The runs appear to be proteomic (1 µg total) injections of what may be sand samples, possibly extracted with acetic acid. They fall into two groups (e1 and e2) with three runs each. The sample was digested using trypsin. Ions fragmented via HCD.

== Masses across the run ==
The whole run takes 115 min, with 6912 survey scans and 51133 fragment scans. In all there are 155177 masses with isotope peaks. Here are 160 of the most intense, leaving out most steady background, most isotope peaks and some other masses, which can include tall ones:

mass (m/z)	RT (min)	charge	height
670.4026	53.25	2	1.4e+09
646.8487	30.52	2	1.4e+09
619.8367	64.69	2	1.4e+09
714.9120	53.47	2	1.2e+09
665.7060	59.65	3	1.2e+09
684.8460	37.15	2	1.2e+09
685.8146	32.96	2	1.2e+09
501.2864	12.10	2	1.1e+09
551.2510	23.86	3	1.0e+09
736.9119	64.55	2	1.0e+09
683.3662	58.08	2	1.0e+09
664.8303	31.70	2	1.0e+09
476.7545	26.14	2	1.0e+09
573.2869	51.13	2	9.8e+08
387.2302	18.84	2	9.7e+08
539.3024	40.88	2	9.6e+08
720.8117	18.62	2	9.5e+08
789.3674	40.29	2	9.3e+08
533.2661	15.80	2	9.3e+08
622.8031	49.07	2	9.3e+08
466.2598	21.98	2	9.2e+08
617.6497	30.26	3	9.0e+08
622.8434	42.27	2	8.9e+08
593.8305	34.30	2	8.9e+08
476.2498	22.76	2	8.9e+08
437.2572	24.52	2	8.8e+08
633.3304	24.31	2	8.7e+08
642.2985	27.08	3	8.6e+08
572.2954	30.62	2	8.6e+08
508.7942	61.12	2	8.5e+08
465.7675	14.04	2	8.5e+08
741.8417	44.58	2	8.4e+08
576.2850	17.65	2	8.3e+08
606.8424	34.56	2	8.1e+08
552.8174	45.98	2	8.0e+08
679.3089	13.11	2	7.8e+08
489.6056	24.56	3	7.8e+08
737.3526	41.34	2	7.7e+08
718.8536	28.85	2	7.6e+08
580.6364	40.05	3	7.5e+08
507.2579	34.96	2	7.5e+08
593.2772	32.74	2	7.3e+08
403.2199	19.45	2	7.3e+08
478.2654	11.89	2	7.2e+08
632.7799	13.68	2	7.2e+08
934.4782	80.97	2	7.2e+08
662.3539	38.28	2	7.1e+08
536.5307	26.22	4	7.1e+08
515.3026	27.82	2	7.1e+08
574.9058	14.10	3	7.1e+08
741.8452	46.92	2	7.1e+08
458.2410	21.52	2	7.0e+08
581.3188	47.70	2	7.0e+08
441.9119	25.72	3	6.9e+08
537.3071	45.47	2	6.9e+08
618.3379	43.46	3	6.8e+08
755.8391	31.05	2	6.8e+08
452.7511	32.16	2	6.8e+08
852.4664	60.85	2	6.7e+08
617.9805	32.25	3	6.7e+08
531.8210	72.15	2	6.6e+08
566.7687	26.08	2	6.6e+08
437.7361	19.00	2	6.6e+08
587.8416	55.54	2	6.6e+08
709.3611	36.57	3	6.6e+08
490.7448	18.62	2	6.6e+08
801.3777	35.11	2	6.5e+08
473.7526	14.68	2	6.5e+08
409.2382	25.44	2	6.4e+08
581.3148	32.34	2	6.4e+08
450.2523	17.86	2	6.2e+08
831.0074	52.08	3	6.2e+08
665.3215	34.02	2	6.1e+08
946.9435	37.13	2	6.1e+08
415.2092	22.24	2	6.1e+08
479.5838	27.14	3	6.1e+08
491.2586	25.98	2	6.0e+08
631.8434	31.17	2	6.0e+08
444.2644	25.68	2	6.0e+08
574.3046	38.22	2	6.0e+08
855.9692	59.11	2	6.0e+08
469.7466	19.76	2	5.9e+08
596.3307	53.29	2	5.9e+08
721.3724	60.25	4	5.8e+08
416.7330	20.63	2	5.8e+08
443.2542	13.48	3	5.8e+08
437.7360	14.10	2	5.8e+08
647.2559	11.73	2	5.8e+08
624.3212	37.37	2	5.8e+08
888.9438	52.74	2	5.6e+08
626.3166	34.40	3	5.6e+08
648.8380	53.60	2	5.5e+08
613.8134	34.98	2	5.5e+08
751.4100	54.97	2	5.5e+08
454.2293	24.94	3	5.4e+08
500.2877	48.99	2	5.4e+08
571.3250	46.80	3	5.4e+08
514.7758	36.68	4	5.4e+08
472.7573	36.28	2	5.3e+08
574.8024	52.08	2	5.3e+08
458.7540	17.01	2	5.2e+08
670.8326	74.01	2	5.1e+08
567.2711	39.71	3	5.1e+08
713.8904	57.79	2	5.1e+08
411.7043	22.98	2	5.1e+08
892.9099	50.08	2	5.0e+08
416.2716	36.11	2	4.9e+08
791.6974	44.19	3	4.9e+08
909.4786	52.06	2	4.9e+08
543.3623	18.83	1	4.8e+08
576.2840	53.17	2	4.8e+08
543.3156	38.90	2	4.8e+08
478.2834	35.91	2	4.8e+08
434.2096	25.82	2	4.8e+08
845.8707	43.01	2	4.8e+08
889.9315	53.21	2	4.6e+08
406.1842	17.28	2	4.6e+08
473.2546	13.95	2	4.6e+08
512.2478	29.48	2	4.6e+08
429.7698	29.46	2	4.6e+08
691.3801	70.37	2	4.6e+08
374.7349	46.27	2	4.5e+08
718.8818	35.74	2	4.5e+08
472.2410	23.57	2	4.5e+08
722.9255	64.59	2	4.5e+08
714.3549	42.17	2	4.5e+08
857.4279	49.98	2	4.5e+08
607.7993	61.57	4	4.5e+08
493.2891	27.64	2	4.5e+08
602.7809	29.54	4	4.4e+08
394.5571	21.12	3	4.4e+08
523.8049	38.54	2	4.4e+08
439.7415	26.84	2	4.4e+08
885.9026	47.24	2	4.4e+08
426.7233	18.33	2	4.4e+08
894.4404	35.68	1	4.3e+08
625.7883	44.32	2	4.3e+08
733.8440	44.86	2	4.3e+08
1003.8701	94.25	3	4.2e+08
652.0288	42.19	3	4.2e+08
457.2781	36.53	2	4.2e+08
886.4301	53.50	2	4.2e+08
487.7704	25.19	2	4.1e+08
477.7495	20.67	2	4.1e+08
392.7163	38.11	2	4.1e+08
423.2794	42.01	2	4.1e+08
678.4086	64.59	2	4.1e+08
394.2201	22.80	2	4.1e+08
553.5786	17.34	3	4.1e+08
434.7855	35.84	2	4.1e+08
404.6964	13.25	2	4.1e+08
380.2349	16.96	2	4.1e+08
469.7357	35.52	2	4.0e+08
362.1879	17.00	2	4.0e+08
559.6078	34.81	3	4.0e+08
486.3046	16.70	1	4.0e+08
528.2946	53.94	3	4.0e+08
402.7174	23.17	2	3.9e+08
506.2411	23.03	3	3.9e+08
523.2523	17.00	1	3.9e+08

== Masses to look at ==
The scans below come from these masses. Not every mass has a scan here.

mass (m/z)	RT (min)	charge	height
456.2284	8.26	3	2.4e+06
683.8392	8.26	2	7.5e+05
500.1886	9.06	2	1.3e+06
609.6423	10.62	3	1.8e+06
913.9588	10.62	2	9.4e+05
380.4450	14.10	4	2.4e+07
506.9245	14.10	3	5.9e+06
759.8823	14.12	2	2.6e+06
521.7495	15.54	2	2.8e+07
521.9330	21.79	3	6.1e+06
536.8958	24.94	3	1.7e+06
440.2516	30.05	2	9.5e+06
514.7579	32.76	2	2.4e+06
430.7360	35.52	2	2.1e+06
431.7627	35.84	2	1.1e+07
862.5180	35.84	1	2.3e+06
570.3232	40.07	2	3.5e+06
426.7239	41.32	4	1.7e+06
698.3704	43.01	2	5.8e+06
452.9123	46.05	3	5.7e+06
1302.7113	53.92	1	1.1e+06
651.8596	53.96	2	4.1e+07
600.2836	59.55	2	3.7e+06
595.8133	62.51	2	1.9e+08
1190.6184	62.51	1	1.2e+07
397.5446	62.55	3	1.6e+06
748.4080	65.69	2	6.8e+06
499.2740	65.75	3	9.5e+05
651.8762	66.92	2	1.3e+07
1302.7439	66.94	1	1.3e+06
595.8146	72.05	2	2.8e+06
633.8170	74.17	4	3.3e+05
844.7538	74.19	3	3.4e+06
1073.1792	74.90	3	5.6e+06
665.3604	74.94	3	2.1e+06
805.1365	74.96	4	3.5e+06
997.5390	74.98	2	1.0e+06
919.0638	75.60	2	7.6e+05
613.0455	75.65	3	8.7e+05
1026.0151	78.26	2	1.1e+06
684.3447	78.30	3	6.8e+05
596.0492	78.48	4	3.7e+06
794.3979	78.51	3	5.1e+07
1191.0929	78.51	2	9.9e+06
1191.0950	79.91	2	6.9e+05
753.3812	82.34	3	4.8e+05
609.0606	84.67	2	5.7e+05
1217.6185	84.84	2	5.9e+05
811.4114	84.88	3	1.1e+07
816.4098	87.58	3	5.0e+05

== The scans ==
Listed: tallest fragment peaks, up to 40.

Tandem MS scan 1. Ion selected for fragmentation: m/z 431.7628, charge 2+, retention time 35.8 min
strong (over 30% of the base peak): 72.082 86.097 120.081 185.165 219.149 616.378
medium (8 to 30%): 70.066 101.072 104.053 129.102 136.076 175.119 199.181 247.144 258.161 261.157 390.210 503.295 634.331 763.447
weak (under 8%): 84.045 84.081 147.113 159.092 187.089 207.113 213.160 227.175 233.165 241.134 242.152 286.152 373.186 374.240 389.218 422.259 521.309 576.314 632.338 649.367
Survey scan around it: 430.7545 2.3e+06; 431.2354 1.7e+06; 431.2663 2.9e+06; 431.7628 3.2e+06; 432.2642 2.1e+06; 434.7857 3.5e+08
ID: VFILSGAR (prob. 0.99)
Peaks accounted for: 72.082 -> imm(V), 86.097 -> imm(L/I), 120.081 -> imm(F), 175.119 -> y1, 199.181 -> internal IL-CO, 219.149 -> a2, 227.175 -> internal IL, 247.144 -> b2, 286.152 -> y3-NH3, 373.186 -> y4-NH3, 390.210 -> y4, 503.295 -> y5, 616.378 -> y6, 763.447 -> y7

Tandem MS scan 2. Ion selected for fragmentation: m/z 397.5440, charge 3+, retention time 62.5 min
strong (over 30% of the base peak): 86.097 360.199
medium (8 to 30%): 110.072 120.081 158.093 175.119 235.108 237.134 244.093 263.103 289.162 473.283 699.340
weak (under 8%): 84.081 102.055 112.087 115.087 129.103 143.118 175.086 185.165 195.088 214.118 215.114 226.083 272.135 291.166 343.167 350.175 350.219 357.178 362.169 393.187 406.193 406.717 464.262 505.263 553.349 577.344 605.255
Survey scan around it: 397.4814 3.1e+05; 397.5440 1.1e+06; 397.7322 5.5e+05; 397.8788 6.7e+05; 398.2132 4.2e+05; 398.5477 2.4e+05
ID: DFVNELIAGGR (prob. 0.99)
Peaks accounted for: 86.097 -> imm(L/I), 102.055 -> imm(E), 112.087 -> imm(R-NH3), 120.081 -> imm(F), 158.093 -> y1-NH3, 175.119 -> y1, 214.118 -> internal VN, 215.114 -> y2-NH3, 226.083 -> internal NE-H2O, 235.108 -> a2, 244.093 -> internal NE, 263.103 -> b2, 272.135 -> y3-NH3, 289.162 -> y3, 357.178 -> internal NEL, 360.199 -> y4, 362.169 -> b3, 406.717 -> y8-NH3^2, 473.283 -> y5, 605.255 -> b5

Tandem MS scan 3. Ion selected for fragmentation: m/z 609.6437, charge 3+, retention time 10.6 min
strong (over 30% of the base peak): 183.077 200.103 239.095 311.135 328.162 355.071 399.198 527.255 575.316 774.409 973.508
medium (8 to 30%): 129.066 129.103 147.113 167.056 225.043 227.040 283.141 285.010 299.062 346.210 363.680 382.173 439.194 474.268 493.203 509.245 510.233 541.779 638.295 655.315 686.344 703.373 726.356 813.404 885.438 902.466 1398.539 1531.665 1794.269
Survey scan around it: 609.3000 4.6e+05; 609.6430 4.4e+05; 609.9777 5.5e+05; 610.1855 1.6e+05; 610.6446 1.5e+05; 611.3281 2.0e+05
ID: AQQAQQAQAQAQTQAQK (prob. 0.99)
Peaks accounted for: 129.103 -> y1-H2O, 147.113 -> y1, 183.077 -> b2-NH3, 200.103 -> b2, 311.135 -> b3-NH3, 328.162 -> b3, 346.210 -> y3, 382.173 -> b4-NH3, 399.198 -> b4, 474.268 -> y4, 509.245 -> b5-H2O, 510.233 -> b5-NH3, 527.255 -> b5, 575.316 -> y5, 638.295 -> b6-NH3, 655.315 -> b6, 686.344 -> y6-NH3, 703.373 -> y6, 726.356 -> b7, 774.409 -> y7, 885.438 -> y8-NH3, 902.466 -> y8, 973.508 -> y9

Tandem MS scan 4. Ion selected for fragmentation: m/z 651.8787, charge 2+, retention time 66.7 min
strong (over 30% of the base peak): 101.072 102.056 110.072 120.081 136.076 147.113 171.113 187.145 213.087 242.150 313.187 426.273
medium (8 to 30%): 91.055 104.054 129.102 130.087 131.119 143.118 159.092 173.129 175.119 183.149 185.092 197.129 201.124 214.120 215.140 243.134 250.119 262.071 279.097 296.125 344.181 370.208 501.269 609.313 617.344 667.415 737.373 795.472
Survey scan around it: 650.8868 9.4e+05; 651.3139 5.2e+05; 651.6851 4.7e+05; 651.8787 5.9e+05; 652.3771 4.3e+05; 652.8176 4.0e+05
ID: IQAIIQQIVNY (prob. 0.99)
Peaks accounted for: 101.072 -> imm(Q), 136.076 -> imm(Y), 242.150 -> b2, 279.097 -> y2-NH3, 296.125 -> y2, 313.187 -> b3, 370.208 -> internal IQQ, 426.273 -> b4, 667.415 -> b6, 795.472 -> b7

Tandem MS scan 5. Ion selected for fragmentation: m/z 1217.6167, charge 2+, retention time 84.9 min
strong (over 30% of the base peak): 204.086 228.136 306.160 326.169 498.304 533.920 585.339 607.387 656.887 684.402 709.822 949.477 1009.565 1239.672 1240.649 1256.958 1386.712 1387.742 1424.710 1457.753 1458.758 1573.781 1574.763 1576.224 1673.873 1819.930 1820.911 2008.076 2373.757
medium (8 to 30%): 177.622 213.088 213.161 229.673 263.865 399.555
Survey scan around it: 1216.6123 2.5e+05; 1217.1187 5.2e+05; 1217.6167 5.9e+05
ID: GLGAEWFVDAFETPDIVSHITK at M+2 (prob. 0.90)
Peaks accounted for: 228.136 -> b3, 326.169 -> internal PDI, 498.304 -> y4, 585.339 -> y5, 684.402 -> y6, 1009.565 -> y9, 1239.672 -> y11, 1386.712 -> y12, 1457.753 -> y13, 1458.758 -> y13 iso1

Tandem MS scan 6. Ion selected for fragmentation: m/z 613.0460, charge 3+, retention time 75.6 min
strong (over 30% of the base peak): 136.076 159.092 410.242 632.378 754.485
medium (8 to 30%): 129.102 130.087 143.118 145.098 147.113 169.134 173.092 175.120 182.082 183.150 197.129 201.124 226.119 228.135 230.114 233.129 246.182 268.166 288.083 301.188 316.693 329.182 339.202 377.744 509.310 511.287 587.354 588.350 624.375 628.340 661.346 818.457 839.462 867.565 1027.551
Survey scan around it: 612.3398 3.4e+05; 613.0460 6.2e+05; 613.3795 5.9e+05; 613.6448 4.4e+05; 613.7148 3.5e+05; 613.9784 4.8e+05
ID: TAGVVTIASGILPQLAVVK (prob. 0.90)
Peaks accounted for: 129.102 -> y1-H2O, 130.087 -> y1-NH3, 145.098 -> a2, 147.113 -> y1, 173.092 -> b2, 201.124 -> internal VT, 226.119 -> internal PQ, 228.135 -> internal AGV, 230.114 -> b3, 246.182 -> y2, 301.188 -> a4, 329.182 -> b4, 339.202 -> internal LPQ, 377.744 -> y7^2, 410.242 -> b5-H2O, 509.310 -> internal PQLAV, 511.287 -> b6-H2O, 624.375 -> b7-H2O, 754.485 -> y7, 839.462 -> b10-H2O, 867.565 -> y8

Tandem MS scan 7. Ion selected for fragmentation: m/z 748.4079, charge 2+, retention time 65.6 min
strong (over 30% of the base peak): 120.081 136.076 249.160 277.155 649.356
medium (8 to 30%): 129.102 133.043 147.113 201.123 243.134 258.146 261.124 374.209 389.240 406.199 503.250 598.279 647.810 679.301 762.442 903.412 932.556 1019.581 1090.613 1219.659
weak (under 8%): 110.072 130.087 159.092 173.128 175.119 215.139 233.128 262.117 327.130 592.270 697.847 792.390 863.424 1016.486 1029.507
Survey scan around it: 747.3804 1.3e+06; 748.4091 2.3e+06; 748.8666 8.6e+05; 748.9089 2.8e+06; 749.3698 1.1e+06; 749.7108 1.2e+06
ID: YLEASGLLPYLEK (prob. 0.99)
Peaks accounted for: 129.102 -> y1-H2O, 130.087 -> y1-NH3, 136.076 -> imm(Y), 147.113 -> y1, 215.139 -> internal LE-CO, 233.128 -> internal PY-CO, 243.134 -> internal LE, 249.160 -> a2, 258.146 -> y2-H2O, 261.124 -> internal PY, 277.155 -> b2, 374.209 -> internal LPY, 389.240 -> y3, 406.199 -> b3, 503.250 -> internal PYLE, 649.356 -> y5, 762.442 -> y6, 1019.581 -> y9, 1090.613 -> y10, 1219.659 -> y11

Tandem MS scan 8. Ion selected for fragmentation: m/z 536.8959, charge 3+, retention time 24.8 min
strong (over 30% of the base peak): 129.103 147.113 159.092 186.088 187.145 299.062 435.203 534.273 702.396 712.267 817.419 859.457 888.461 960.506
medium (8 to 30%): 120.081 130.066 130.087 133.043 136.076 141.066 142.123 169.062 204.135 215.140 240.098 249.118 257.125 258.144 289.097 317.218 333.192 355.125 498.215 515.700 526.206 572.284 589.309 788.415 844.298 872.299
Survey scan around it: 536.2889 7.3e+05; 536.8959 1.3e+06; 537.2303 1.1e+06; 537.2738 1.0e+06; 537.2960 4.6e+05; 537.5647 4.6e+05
ID: QNYHADC(cam)WVC(cam)QK (prob. 0.90)
Peaks accounted for: 129.103 -> y1-H2O, 130.087 -> y1-NH3, 133.043 -> imm(C(cam)), 136.076 -> imm(Y), 147.113 -> y1, 159.092 -> imm(W), 258.144 -> y2-NH3, 435.203 -> y3, 498.215 -> y7^2, 526.206 -> b4-NH3, 534.273 -> y4, 712.267 -> b6-NH3, 872.299 -> b7-NH3
Probably co-isolated: ANADIQQWK, charge 2, m/z 537.27; its peaks: 186.088 -> b2, 257.125 -> b3, 333.192 -> y2, 589.309 -> y4, 702.396 -> y5, 817.419 -> y6, 888.461 -> y7

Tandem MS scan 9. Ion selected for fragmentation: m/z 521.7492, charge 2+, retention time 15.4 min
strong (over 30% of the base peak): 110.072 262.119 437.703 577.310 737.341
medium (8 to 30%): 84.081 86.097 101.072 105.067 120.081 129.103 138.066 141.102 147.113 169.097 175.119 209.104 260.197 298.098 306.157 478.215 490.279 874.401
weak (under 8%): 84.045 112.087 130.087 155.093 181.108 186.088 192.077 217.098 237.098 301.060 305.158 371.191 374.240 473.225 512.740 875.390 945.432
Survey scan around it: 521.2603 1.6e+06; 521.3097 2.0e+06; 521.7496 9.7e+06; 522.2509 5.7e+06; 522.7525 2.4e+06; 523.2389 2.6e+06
ID: PAHC(cam)SPAFR (prob. 0.99)
Peaks accounted for: 110.072 -> imm(H), 112.087 -> imm(R-NH3), 120.081 -> imm(F), 141.102 -> a2, 169.097 -> b2, 175.119 -> y1, 181.108 -> internal AH-CO, 209.104 -> internal AH, 298.098 -> internal HC(cam), 305.158 -> y2-NH3, 306.157 -> b3, 437.703 -> y7^2, 473.225 -> y8^2, 490.279 -> y4, 512.740 -> precursor-H2O^2, 577.310 -> y5, 737.341 -> y6, 874.401 -> y7, 945.432 -> y8

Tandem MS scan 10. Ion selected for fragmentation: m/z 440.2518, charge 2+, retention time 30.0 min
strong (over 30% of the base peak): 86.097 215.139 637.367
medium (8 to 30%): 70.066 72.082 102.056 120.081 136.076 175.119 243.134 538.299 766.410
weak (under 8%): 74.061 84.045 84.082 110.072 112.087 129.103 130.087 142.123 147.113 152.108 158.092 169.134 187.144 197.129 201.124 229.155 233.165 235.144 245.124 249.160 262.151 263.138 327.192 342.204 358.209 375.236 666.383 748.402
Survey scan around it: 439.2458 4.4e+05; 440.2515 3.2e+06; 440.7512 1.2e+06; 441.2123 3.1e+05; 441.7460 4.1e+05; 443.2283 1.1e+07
ID: LEVYISR (prob. 0.99)
Peaks accounted for: 72.082 -> imm(V), 84.045 -> imm(E-H2O), 86.097 -> imm(L/I), 102.056 -> imm(E), 112.087 -> imm(R-NH3), 136.076 -> imm(Y), 158.092 -> y1-NH3, 175.119 -> y1, 201.124 -> internal IS, 215.139 -> a2, 235.144 -> internal VY-CO, 243.134 -> b2, 245.124 -> y2-NH3, 262.151 -> y2, 263.138 -> internal VY, 342.204 -> b3, 358.209 -> y3-NH3, 375.236 -> y3, 538.299 -> y4, 637.367 -> y5, 748.402 -> y6-H2O, 766.410 -> y6

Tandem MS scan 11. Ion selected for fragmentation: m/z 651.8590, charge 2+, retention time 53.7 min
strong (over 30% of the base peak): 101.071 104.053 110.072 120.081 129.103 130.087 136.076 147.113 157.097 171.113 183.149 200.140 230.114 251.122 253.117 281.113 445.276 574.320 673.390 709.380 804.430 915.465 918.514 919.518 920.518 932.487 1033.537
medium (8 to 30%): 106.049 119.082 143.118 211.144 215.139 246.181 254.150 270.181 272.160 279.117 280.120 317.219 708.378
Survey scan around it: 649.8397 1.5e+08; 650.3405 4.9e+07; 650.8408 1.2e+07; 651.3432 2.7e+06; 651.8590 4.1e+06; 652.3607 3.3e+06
ID: VGLTQMVEQAVK (prob. 0.99)
Peaks accounted for: 101.071 -> imm(Q), 104.053 -> imm(M), 129.103 -> a2, 130.087 -> y1-NH3, 143.118 -> internal GL-CO, 147.113 -> y1, 157.097 -> b2, 171.113 -> internal GL, 215.139 -> internal LT, 230.114 -> internal TQ, 246.181 -> y2, 254.150 -> internal GLT-H2O, 270.181 -> b3, 272.160 -> internal GLT, 317.219 -> y3, 445.276 -> y4, 574.320 -> y5, 673.390 -> y6, 804.430 -> y7, 915.465 -> y8-NH3, 932.487 -> y8, 1033.537 -> y9

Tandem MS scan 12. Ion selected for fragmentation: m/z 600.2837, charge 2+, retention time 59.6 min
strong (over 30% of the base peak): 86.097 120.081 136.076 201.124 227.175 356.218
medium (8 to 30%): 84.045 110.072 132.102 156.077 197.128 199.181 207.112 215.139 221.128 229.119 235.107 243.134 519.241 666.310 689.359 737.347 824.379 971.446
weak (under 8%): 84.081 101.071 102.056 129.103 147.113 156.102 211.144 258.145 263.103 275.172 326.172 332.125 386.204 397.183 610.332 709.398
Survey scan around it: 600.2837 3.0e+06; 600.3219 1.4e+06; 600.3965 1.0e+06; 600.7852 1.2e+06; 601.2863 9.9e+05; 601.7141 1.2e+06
ID: DIFSAFDEQK (prob. 0.99)
Peaks accounted for: 84.045 -> imm(E-H2O), 84.081 -> imm(K-NH3), 86.097 -> imm(L/I), 101.071 -> imm(Q), 102.056 -> imm(E), 120.081 -> imm(F), 129.103 -> y1-H2O, 147.113 -> y1, 201.124 -> a2, 207.112 -> internal FS-CO, 229.119 -> b2, 235.107 -> internal FS, 258.145 -> y2-NH3, 263.103 -> internal FD, 275.172 -> y2, 386.204 -> y3-H2O, 519.241 -> y4, 666.310 -> y5, 737.347 -> y6, 824.379 -> y7, 971.446 -> y8

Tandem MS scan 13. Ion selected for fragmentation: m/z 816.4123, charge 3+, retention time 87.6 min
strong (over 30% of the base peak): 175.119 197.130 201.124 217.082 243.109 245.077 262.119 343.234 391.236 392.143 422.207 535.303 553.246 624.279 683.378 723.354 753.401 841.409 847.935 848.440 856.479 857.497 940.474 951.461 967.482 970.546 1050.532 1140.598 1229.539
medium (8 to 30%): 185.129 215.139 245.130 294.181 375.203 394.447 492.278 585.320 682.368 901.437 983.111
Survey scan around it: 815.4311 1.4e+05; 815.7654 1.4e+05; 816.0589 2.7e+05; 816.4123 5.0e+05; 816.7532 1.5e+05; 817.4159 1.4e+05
ID: QSAVEQQTLANQVVDLVAMGMSK (prob. 0.90)
Peaks accounted for: 422.207 -> y4, 553.246 -> y5, 624.279 -> y6, 723.354 -> y7, 951.461 -> y9, 967.482 -> b9-H2O, 1050.532 -> y10

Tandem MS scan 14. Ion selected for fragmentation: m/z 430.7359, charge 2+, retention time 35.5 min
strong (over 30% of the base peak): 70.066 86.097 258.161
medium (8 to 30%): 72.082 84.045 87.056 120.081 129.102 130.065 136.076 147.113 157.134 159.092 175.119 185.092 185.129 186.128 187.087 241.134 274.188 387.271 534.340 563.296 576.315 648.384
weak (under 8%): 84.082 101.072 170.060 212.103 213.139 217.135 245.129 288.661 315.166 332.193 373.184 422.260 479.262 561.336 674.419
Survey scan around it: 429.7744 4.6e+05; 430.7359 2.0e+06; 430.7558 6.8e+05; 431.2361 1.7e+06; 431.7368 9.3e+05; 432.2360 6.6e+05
ID: DPNFLVR (prob. 0.99)
Peaks accounted for: 70.066 -> imm(P), 72.082 -> imm(V), 86.097 -> imm(L/I), 87.056 -> imm(N), 120.081 -> imm(F), 175.119 -> y1, 185.092 -> a2, 212.103 -> internal PN, 274.188 -> y2, 387.271 -> y3, 534.340 -> y4, 648.384 -> y5

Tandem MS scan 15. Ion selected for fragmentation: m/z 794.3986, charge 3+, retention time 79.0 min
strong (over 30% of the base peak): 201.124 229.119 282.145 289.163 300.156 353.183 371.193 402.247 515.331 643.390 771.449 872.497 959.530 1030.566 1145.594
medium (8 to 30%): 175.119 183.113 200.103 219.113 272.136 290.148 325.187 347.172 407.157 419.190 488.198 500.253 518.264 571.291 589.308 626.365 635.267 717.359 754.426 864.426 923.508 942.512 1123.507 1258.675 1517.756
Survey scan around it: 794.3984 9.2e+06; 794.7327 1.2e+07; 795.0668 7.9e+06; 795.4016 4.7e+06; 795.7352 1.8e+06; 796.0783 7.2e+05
ID: EVAAFAQFGSDLDASTQQLLNR (prob. 0.99)
Peaks accounted for: 175.119 -> y1, 200.103 -> internal AQ, 201.124 -> a2, 219.113 -> internal AF, 229.119 -> b2, 272.136 -> y2-NH3, 282.145 -> b3-H2O, 289.163 -> y2, 290.148 -> internal AAF, 300.156 -> b3, 347.172 -> internal FAQ, 353.183 -> b4-H2O, 371.193 -> b4, 402.247 -> y3, 407.157 -> internal FGSD, 500.253 -> b5-H2O, 515.331 -> y4, 518.264 -> b5, 571.291 -> b6-H2O, 626.365 -> y5-NH3, 643.390 -> y5, 717.359 -> b7, 754.426 -> y6-NH3, 771.449 -> y6, 864.426 -> b8, 872.497 -> y7, 959.530 -> y8, 1030.566 -> y9, 1123.507 -> b11, 1145.594 -> y10, 1258.675 -> y11, 1517.756 -> y14

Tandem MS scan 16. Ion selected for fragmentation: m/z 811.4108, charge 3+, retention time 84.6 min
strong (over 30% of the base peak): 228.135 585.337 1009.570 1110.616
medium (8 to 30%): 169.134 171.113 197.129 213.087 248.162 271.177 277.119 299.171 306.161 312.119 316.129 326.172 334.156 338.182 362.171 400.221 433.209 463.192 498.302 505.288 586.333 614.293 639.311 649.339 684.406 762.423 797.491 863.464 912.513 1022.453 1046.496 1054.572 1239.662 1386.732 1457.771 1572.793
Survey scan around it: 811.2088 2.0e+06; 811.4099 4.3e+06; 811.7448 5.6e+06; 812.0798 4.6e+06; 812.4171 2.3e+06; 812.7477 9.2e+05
ID: GLGAEWFVDAFETPDIVSHITK (prob. 0.99)
Peaks accounted for: 171.113 -> b2, 213.087 -> internal PD, 228.135 -> b3, 248.162 -> y2, 271.177 -> a4, 277.119 -> internal FE, 299.171 -> b4, 306.161 -> internal WF-CO, 316.129 -> internal EW, 326.172 -> internal PDI, 334.156 -> internal WF, 338.182 -> internal SHI, 362.171 -> internal FVD, 433.209 -> internal FVDA, 498.302 -> y4, 505.288 -> y9^2, 585.337 -> y5, 614.293 -> b6, 684.406 -> y6, 797.491 -> y7, 912.513 -> y8, 1009.570 -> y9, 1046.496 -> b10, 1110.616 -> y10, 1239.662 -> y11, 1386.732 -> y12, 1457.771 -> y13, 1572.793 -> y14

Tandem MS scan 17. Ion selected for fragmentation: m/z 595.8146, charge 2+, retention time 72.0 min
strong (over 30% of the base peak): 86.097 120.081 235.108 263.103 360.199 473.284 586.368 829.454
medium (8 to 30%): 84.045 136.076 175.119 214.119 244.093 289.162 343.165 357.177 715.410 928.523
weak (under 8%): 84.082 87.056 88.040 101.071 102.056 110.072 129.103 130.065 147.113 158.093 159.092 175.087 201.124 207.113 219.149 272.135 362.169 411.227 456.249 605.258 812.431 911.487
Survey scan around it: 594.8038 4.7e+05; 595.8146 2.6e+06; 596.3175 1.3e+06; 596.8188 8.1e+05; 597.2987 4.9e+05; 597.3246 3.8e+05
The same neutral mass as scan 2, in a different charge state, but 10 min later. Shared peaks include scan 2's b2, b3, b5, y1, y3, y4 and y5.
ID: DFVNELIAGGR (prob. 0.99)
Peaks accounted for: 84.045 -> imm(E-H2O), 86.097 -> imm(L/I), 87.056 -> imm(N), 88.040 -> a1, 102.056 -> imm(E), 120.081 -> imm(F), 158.093 -> y1-NH3, 175.119 -> y1, 214.119 -> internal VN, 235.108 -> a2, 244.093 -> internal NE, 263.103 -> b2, 272.135 -> y3-NH3, 289.162 -> y3, 357.177 -> internal NEL, 360.199 -> y4, 362.169 -> b3, 456.249 -> internal VNEL, 473.284 -> y5, 586.368 -> y6, 605.258 -> b5, 715.410 -> y7, 812.431 -> y8-NH3, 829.454 -> y8, 911.487 -> y9-NH3, 928.523 -> y9

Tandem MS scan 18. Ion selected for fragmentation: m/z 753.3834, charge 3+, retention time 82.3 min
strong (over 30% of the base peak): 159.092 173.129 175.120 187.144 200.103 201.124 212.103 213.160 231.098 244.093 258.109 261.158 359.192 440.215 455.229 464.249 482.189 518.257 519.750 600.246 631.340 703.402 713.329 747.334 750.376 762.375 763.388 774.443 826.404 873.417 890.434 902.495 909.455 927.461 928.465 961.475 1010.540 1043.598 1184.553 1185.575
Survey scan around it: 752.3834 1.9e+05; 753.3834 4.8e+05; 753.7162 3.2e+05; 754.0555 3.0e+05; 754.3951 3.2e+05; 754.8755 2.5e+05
ID: C(cam)PIGGDLITEQLAQMLDQQK (prob. 0.90)
Peaks accounted for: 440.215 -> internal PIGGD, 518.257 -> y4, 600.246 -> b6, 631.340 -> y5, 713.329 -> b7, 762.375 -> y6, 826.404 -> b8, 873.417 -> y7-NH3, 890.434 -> y7, 909.455 -> b9-H2O, 927.461 -> b9, 961.475 -> y8, 1184.553 -> b11, 1185.575 -> y10-NH3

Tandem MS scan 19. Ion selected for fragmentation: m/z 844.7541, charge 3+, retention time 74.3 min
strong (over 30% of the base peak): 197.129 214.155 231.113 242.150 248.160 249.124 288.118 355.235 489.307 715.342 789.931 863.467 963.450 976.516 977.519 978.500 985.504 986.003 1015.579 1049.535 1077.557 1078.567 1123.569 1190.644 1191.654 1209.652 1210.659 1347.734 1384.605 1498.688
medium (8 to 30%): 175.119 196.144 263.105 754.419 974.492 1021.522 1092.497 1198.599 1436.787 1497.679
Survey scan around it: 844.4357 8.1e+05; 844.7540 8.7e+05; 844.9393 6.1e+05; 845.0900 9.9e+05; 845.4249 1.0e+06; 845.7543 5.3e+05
ID: SAEFGADEFAANLGHGENLIGALTK (prob. 0.90)
Peaks accounted for: 242.150 -> internal IGA, 248.160 -> y2, 288.118 -> b3, 355.235 -> internal LIGA, 489.307 -> y5, 754.419 -> y15^2, 789.931 -> y16^2, 863.467 -> y17^2, 985.504 -> y19^2, 986.003 -> y19^2 iso1, 1015.579 -> y10, 1049.535 -> y21^2, 1191.654 -> y12-H2O, 1209.652 -> y12, 1210.659 -> y12 iso1, 1436.787 -> y14

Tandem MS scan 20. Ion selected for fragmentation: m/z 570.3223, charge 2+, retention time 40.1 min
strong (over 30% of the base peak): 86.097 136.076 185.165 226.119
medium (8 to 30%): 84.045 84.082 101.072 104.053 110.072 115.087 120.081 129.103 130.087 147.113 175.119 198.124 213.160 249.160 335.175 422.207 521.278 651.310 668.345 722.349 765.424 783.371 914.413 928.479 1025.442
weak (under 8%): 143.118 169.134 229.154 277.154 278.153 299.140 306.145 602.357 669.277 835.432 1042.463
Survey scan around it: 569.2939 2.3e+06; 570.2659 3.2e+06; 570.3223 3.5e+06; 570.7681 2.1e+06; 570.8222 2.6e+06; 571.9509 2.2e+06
ID: not identified

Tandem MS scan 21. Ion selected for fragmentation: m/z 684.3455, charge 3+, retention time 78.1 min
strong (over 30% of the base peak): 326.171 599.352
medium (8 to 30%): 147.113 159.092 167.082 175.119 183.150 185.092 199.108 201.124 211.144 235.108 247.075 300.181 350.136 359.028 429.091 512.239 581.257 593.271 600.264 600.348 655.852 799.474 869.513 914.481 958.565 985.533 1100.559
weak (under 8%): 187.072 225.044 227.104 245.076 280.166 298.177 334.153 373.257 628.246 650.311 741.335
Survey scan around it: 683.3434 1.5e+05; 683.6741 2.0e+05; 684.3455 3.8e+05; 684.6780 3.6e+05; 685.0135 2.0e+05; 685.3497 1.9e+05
ID: MDYAFLPIDADSIPEVVR (prob. 0.99)
Peaks accounted for: 175.119 -> y1, 183.150 -> internal LP-CO, 187.072 -> internal DA, 199.108 -> internal PE-CO, 201.124 -> internal SI, 211.144 -> internal LP, 227.104 -> internal PE, 235.108 -> internal YA, 247.075 -> b2, 280.166 -> internal SIP-H2O, 298.177 -> internal SIP, 300.181 -> y5^2, 326.171 -> internal PID, 350.136 -> internal DYA, 373.257 -> y3, 512.239 -> internal PIDAD, 599.352 -> y5, 628.246 -> b5, 655.852 -> y12^2, 741.335 -> b6, 799.474 -> y7, 985.533 -> y9, 1100.559 -> y10

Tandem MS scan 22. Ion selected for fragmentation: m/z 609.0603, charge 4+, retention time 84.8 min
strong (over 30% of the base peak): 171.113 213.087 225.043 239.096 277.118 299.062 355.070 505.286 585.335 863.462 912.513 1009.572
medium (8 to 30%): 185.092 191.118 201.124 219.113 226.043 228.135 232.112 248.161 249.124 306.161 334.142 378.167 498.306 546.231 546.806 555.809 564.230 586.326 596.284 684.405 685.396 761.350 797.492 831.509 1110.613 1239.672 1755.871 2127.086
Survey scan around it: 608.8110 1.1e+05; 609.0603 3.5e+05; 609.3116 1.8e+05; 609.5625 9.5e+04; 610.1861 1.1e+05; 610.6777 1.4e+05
ID: GLGAEWFVDAFETPDIVSHITK at M+1 (prob. 0.99)
Peaks accounted for: 171.113 -> b2, 185.092 -> internal PD-CO, 191.118 -> internal AF-CO, 213.087 -> internal PD, 219.113 -> internal AF, 228.135 -> b3, 248.161 -> y2, 249.124 -> internal FE-CO, 277.118 -> internal FE, 334.142 -> internal DAF, 378.167 -> internal FET, 498.306 -> y4, 505.286 -> y9^2, 546.806 -> y10-H2O^2, 555.809 -> y10^2, 585.335 -> y5, 596.284 -> b6-H2O, 684.405 -> y6, 761.350 -> b7, 797.492 -> y7, 912.513 -> y8, 1009.572 -> y9, 1110.613 -> y10, 1239.672 -> y11

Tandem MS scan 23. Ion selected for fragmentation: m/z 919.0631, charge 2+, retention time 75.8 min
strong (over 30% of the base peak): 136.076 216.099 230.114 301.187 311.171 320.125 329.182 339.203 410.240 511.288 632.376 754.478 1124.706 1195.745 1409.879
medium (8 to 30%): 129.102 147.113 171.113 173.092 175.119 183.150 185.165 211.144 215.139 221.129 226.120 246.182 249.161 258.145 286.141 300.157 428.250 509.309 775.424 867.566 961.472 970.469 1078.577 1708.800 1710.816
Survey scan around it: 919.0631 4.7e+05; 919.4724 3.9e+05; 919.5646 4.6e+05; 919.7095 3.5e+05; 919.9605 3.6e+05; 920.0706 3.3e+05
Same neutral mass as scan 6, at another charge and at about the same time. Shared peaks include that scan's b2, b3, b4, y1, y2, y7 and y8.
ID: TAGVVTIASGILPQLAVVK (prob. 0.99)
Peaks accounted for: 129.102 -> y1-H2O, 147.113 -> y1, 171.113 -> internal GI, 173.092 -> b2, 183.150 -> internal LP-CO, 211.144 -> internal LP, 215.139 -> internal TI, 216.099 -> internal ASG, 226.120 -> internal PQ, 230.114 -> b3, 246.182 -> y2, 258.145 -> internal SGI, 301.187 -> a4, 311.171 -> b4-H2O, 329.182 -> b4, 339.203 -> internal LPQ, 410.240 -> b5-H2O, 428.250 -> b5, 509.309 -> internal PQLAV, 511.288 -> b6-H2O, 754.478 -> y7, 867.566 -> y8, 1124.706 -> y11, 1195.745 -> y12, 1409.879 -> y14

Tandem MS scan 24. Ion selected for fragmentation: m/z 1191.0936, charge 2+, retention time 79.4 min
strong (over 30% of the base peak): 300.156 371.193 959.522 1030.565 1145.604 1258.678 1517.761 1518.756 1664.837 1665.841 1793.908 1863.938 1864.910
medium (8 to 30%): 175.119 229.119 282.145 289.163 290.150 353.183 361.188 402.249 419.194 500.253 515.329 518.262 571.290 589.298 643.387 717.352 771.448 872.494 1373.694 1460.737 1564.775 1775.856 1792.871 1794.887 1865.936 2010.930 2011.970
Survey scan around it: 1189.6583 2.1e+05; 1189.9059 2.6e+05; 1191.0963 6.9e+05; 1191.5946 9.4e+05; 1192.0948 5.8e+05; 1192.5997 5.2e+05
Same neutral mass as scan 15, in a different charge state and at about the same time. Shared peaks include scan 15's y5, y6, y7, y8, y9, y10, y11 and y14.
ID: EVAAFAQFGSDLDASTQQLLNR (prob. 0.99)
Peaks accounted for: 175.119 -> y1, 229.119 -> b2, 282.145 -> b3-H2O, 289.163 -> y2, 290.150 -> internal AAF, 300.156 -> b3, 353.183 -> b4-H2O, 361.188 -> internal AAFA, 371.193 -> b4, 402.249 -> y3, 500.253 -> b5-H2O, 515.329 -> y4, 518.262 -> b5, 571.290 -> b6-H2O, 589.298 -> b6, 643.387 -> y5, 717.352 -> b7, 771.448 -> y6, 872.494 -> y7, 959.522 -> y8, 1030.565 -> y9, 1145.604 -> y10, 1258.678 -> y11, 1373.694 -> y12, 1460.737 -> y13, 1517.761 -> y14, 1518.756 -> y14 iso1, 1664.837 -> y15, 1665.841 -> y15 iso1, 1775.856 -> y16-NH3, 1792.871 -> y16, 1863.938 -> y17

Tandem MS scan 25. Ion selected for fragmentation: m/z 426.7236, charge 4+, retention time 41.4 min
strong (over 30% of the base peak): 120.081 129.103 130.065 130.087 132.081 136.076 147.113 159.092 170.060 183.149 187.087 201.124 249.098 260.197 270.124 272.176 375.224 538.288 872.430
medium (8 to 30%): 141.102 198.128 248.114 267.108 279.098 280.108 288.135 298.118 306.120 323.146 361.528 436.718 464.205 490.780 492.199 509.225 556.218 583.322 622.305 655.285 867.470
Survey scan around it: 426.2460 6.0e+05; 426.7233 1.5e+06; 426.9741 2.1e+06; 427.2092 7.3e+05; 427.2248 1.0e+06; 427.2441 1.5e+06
ID: QHGWLPISAMHEVAK (prob. 0.90)
Peaks accounted for: 129.103 -> y1-H2O, 130.087 -> y1-NH3, 147.113 -> y1, 159.092 -> imm(W), 201.124 -> y2-NH3, 248.114 -> b2-H2O, 249.098 -> b2-NH3, 306.120 -> b3-NH3, 323.146 -> b3, 361.528 -> y10^3, 436.718 -> y8^2, 492.199 -> b4-NH3, 509.225 -> b4, 583.322 -> y5, 622.305 -> b5, 872.430 -> y8

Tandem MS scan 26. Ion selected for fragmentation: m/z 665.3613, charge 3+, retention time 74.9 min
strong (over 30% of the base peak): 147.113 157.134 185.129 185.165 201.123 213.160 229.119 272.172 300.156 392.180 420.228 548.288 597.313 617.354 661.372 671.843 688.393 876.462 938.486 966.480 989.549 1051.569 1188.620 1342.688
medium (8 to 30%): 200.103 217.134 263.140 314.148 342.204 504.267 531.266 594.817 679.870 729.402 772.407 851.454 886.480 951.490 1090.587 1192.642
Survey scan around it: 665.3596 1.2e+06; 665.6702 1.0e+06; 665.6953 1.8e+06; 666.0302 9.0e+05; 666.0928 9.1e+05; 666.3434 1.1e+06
ID: ALDIYVQTTLSQLQC(cam)IK (prob. 0.99)
Peaks accounted for: 147.113 -> y1, 157.134 -> a2, 185.129 -> b2, 201.123 -> internal LS, 229.119 -> internal LD, 263.140 -> internal YV, 300.156 -> b3, 342.204 -> internal LDI, 392.180 -> internal DIY, 420.228 -> y3, 548.288 -> y4, 661.372 -> y5, 772.407 -> y6-NH3, 876.462 -> y7, 989.549 -> y8, 1090.587 -> y9, 1188.620 -> b11-NH3

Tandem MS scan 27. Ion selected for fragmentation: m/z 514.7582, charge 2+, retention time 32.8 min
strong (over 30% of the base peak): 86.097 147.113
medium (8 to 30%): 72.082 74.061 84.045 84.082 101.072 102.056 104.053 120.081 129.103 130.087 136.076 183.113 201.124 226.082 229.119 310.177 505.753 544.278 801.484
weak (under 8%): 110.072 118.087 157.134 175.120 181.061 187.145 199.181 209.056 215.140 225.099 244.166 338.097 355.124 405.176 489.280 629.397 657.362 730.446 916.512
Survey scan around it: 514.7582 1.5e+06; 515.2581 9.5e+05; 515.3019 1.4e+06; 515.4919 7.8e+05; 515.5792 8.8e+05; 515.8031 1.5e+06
ID: QNELSFYK (prob. 0.99)
Peaks accounted for: 84.045 -> imm(E-H2O), 84.082 -> imm(K-NH3), 86.097 -> imm(L/I), 101.072 -> a1, 102.056 -> imm(E), 120.081 -> imm(F), 129.103 -> y1-H2O, 130.087 -> y1-NH3, 136.076 -> imm(Y), 147.113 -> y1, 183.113 -> internal LS-H2O, 201.124 -> internal LS, 225.099 -> b2-H2O, 226.082 -> b2-NH3, 310.177 -> y2, 355.124 -> b3-NH3, 505.753 -> precursor-H2O^2, 544.278 -> y4, 657.362 -> y5
Probably co-isolated: LDATAQALVK, charge 2, m/z 515.30; its peaks: 229.119 -> b2, 629.397 -> y6, 730.446 -> y7, 801.484 -> y8, 916.512 -> y9

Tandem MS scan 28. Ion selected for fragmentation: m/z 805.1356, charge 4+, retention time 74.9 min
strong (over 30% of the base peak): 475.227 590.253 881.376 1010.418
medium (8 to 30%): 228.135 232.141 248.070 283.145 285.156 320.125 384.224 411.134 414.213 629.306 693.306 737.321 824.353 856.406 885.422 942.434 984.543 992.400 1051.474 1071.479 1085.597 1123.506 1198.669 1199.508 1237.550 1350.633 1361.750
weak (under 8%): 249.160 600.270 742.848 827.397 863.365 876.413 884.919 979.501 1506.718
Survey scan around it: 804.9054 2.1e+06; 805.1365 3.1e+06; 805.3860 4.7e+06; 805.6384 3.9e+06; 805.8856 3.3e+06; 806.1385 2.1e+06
ID: YIHGGTPTDEQWVNIGVLNLEGSFDNEGR (prob. 0.99)
Peaks accounted for: 228.135 -> internal NI, 232.141 -> y2, 249.160 -> a2, 285.156 -> internal NIG, 384.224 -> internal VNIG, 414.213 -> b3, 475.227 -> y4, 590.253 -> y5, 600.270 -> b11^2, 629.306 -> b6, 693.306 -> b12^2, 737.321 -> y6, 742.848 -> b13^2, 824.353 -> y7, 856.406 -> b15^2, 863.365 -> y8-H2O, 876.413 -> b16-NH3^2, 881.376 -> y8, 884.919 -> b16^2, 885.422 -> b16^2 iso1, 942.434 -> b9, 992.400 -> y9-H2O, 1010.418 -> y9, 1071.479 -> b10, 1123.506 -> y10, 1237.550 -> y11, 1350.633 -> y12, 1506.718 -> y14

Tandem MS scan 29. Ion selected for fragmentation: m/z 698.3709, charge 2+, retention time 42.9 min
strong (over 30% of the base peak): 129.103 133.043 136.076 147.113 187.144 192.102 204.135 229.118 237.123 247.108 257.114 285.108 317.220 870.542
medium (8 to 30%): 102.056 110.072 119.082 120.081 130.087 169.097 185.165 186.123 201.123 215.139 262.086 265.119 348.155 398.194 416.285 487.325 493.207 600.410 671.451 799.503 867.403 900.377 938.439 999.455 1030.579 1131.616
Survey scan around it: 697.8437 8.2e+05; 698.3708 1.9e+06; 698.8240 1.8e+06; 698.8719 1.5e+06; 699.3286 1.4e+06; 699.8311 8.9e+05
ID: YTTC(cam)AQALAVIGK (prob. 0.99)
Peaks accounted for: 129.103 -> y1-H2O, 130.087 -> y1-NH3, 133.043 -> imm(C(cam)), 136.076 -> imm(Y), 147.113 -> y1, 186.123 -> y2-H2O, 204.135 -> y2, 237.123 -> a2, 247.108 -> b2-H2O, 262.086 -> internal TC(cam), 265.119 -> b2, 317.220 -> y3, 348.155 -> b3-H2O, 416.285 -> y4, 487.325 -> y5, 600.410 -> y6, 671.451 -> y7, 799.503 -> y8, 870.542 -> y9, 1030.579 -> y10, 1131.616 -> y11

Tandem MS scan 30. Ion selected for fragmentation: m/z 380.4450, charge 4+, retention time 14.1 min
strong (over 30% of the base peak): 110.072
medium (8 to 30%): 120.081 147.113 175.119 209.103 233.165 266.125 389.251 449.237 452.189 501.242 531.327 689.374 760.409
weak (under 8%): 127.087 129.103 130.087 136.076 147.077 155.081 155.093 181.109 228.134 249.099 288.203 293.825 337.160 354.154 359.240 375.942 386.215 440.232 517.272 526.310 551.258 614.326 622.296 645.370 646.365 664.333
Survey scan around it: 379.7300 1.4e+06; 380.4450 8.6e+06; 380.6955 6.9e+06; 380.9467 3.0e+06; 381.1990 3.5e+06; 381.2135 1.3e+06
ID: HQADVAHAYHTLR (prob. 0.99)
Peaks accounted for: 110.072 -> imm(H), 136.076 -> imm(Y), 175.119 -> y1, 181.109 -> internal AH-CO, 209.103 -> internal AH, 249.099 -> b2-NH3, 266.125 -> b2, 288.203 -> y2, 337.160 -> b3, 375.942 -> precursor-H2O^4, 389.251 -> y3, 440.232 -> y7-H2O^2, 449.237 -> y7^2, 452.189 -> b4, 526.310 -> y4, 551.258 -> b5, 622.296 -> b6, 689.374 -> y5, 760.409 -> y6

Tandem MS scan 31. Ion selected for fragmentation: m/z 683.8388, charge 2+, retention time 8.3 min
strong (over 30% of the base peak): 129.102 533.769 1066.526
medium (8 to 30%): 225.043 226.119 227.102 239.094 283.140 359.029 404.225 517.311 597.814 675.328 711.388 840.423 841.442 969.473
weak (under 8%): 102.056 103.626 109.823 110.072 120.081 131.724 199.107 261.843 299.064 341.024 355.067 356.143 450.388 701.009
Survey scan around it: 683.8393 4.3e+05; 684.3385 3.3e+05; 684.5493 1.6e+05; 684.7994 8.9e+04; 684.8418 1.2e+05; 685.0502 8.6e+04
ID: GDKPEEGHLQTR (prob. 0.99)
Peaks accounted for: 102.056 -> imm(E), 110.072 -> imm(H), 199.107 -> internal PE-CO, 227.102 -> internal PE, 283.140 -> b3-H2O, 356.143 -> internal PEE, 404.225 -> y3, 517.311 -> y4, 533.769 -> y9^2, 597.814 -> y10^2, 675.328 -> precursor-NH3^2, 711.388 -> y6, 840.423 -> y7, 969.473 -> y8, 1066.526 -> y9

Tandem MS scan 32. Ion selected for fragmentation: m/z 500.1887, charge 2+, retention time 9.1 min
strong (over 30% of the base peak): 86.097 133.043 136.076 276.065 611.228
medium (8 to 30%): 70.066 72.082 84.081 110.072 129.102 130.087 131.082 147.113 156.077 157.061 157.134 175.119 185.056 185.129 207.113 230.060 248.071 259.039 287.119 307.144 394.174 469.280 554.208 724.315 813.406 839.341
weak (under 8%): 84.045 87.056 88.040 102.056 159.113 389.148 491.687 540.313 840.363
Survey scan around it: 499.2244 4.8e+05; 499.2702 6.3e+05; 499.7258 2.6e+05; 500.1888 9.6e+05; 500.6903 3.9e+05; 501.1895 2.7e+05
ID: C(cam)DIGC(cam)SC(cam)K (prob. 0.99)
Peaks accounted for: 84.081 -> imm(K-NH3), 86.097 -> imm(L/I), 88.040 -> imm(D), 129.102 -> y1-H2O, 130.087 -> y1-NH3, 133.043 -> a1, 147.113 -> y1, 248.071 -> a2, 276.065 -> b2, 307.144 -> y2, 389.148 -> b3, 394.174 -> y3, 554.208 -> y4, 611.228 -> y5, 724.315 -> y6, 839.341 -> y7

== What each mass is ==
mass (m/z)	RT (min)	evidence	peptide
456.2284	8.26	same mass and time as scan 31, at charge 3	GDKPEEGHLQTR
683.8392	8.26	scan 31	GDKPEEGHLQTR
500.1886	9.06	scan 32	C(cam)DIGC(cam)SC(cam)K
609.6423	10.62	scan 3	AQQAQQAQAQAQTQAQK
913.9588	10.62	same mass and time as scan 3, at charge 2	AQQAQQAQAQAQTQAQK
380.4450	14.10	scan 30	HQADVAHAYHTLR
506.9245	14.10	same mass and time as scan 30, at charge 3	HQADVAHAYHTLR
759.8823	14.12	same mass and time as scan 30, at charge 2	HQADVAHAYHTLR
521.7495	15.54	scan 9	PAHC(cam)SPAFR
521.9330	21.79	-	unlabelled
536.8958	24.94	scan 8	QNYHADC(cam)WVC(cam)QK
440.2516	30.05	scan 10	LEVYISR
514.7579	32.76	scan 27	QNELSFYK
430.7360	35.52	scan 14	DPNFLVR
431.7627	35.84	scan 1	VFILSGAR
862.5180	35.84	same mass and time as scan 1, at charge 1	VFILSGAR
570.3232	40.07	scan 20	unlabelled
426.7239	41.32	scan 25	QHGWLPISAMHEVAK
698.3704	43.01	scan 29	YTTC(cam)AQALAVIGK
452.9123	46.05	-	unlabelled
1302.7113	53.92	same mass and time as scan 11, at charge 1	VGLTQMVEQAVK
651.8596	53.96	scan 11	VGLTQMVEQAVK
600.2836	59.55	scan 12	DIFSAFDEQK
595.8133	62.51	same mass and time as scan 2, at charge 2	DFVNELIAGGR
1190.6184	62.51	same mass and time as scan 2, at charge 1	DFVNELIAGGR
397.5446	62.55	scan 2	DFVNELIAGGR
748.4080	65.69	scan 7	YLEASGLLPYLEK
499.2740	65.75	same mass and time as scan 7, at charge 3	YLEASGLLPYLEK
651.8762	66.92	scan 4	IQAIIQQIVNY
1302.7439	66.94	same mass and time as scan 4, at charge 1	IQAIIQQIVNY
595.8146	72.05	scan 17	DFVNELIAGGR
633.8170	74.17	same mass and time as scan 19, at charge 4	SAEFGADEFAANLGHGENLIGALTK
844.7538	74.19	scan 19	SAEFGADEFAANLGHGENLIGALTK
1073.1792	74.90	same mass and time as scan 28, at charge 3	YIHGGTPTDEQWVNIGVLNLEGSFDNEGR
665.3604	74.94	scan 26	ALDIYVQTTLSQLQC(cam)IK
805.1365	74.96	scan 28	YIHGGTPTDEQWVNIGVLNLEGSFDNEGR
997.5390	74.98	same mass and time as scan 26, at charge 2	ALDIYVQTTLSQLQC(cam)IK
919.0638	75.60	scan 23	TAGVVTIASGILPQLAVVK
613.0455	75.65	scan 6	TAGVVTIASGILPQLAVVK
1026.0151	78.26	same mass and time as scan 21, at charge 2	MDYAFLPIDADSIPEVVR
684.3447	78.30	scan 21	MDYAFLPIDADSIPEVVR
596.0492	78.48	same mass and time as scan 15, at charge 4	EVAAFAQFGSDLDASTQQLLNR
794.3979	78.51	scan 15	EVAAFAQFGSDLDASTQQLLNR
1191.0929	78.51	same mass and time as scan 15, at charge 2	EVAAFAQFGSDLDASTQQLLNR
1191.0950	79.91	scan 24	EVAAFAQFGSDLDASTQQLLNR
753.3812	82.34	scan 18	C(cam)PIGGDLITEQLAQMLDQQK
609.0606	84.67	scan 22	GLGAEWFVDAFETPDIVSHITK at M+1
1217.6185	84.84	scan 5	GLGAEWFVDAFETPDIVSHITK at M+2
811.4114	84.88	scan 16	GLGAEWFVDAFETPDIVSHITK
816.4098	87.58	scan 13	QSAVEQQTLANQVVDLVAMGMSK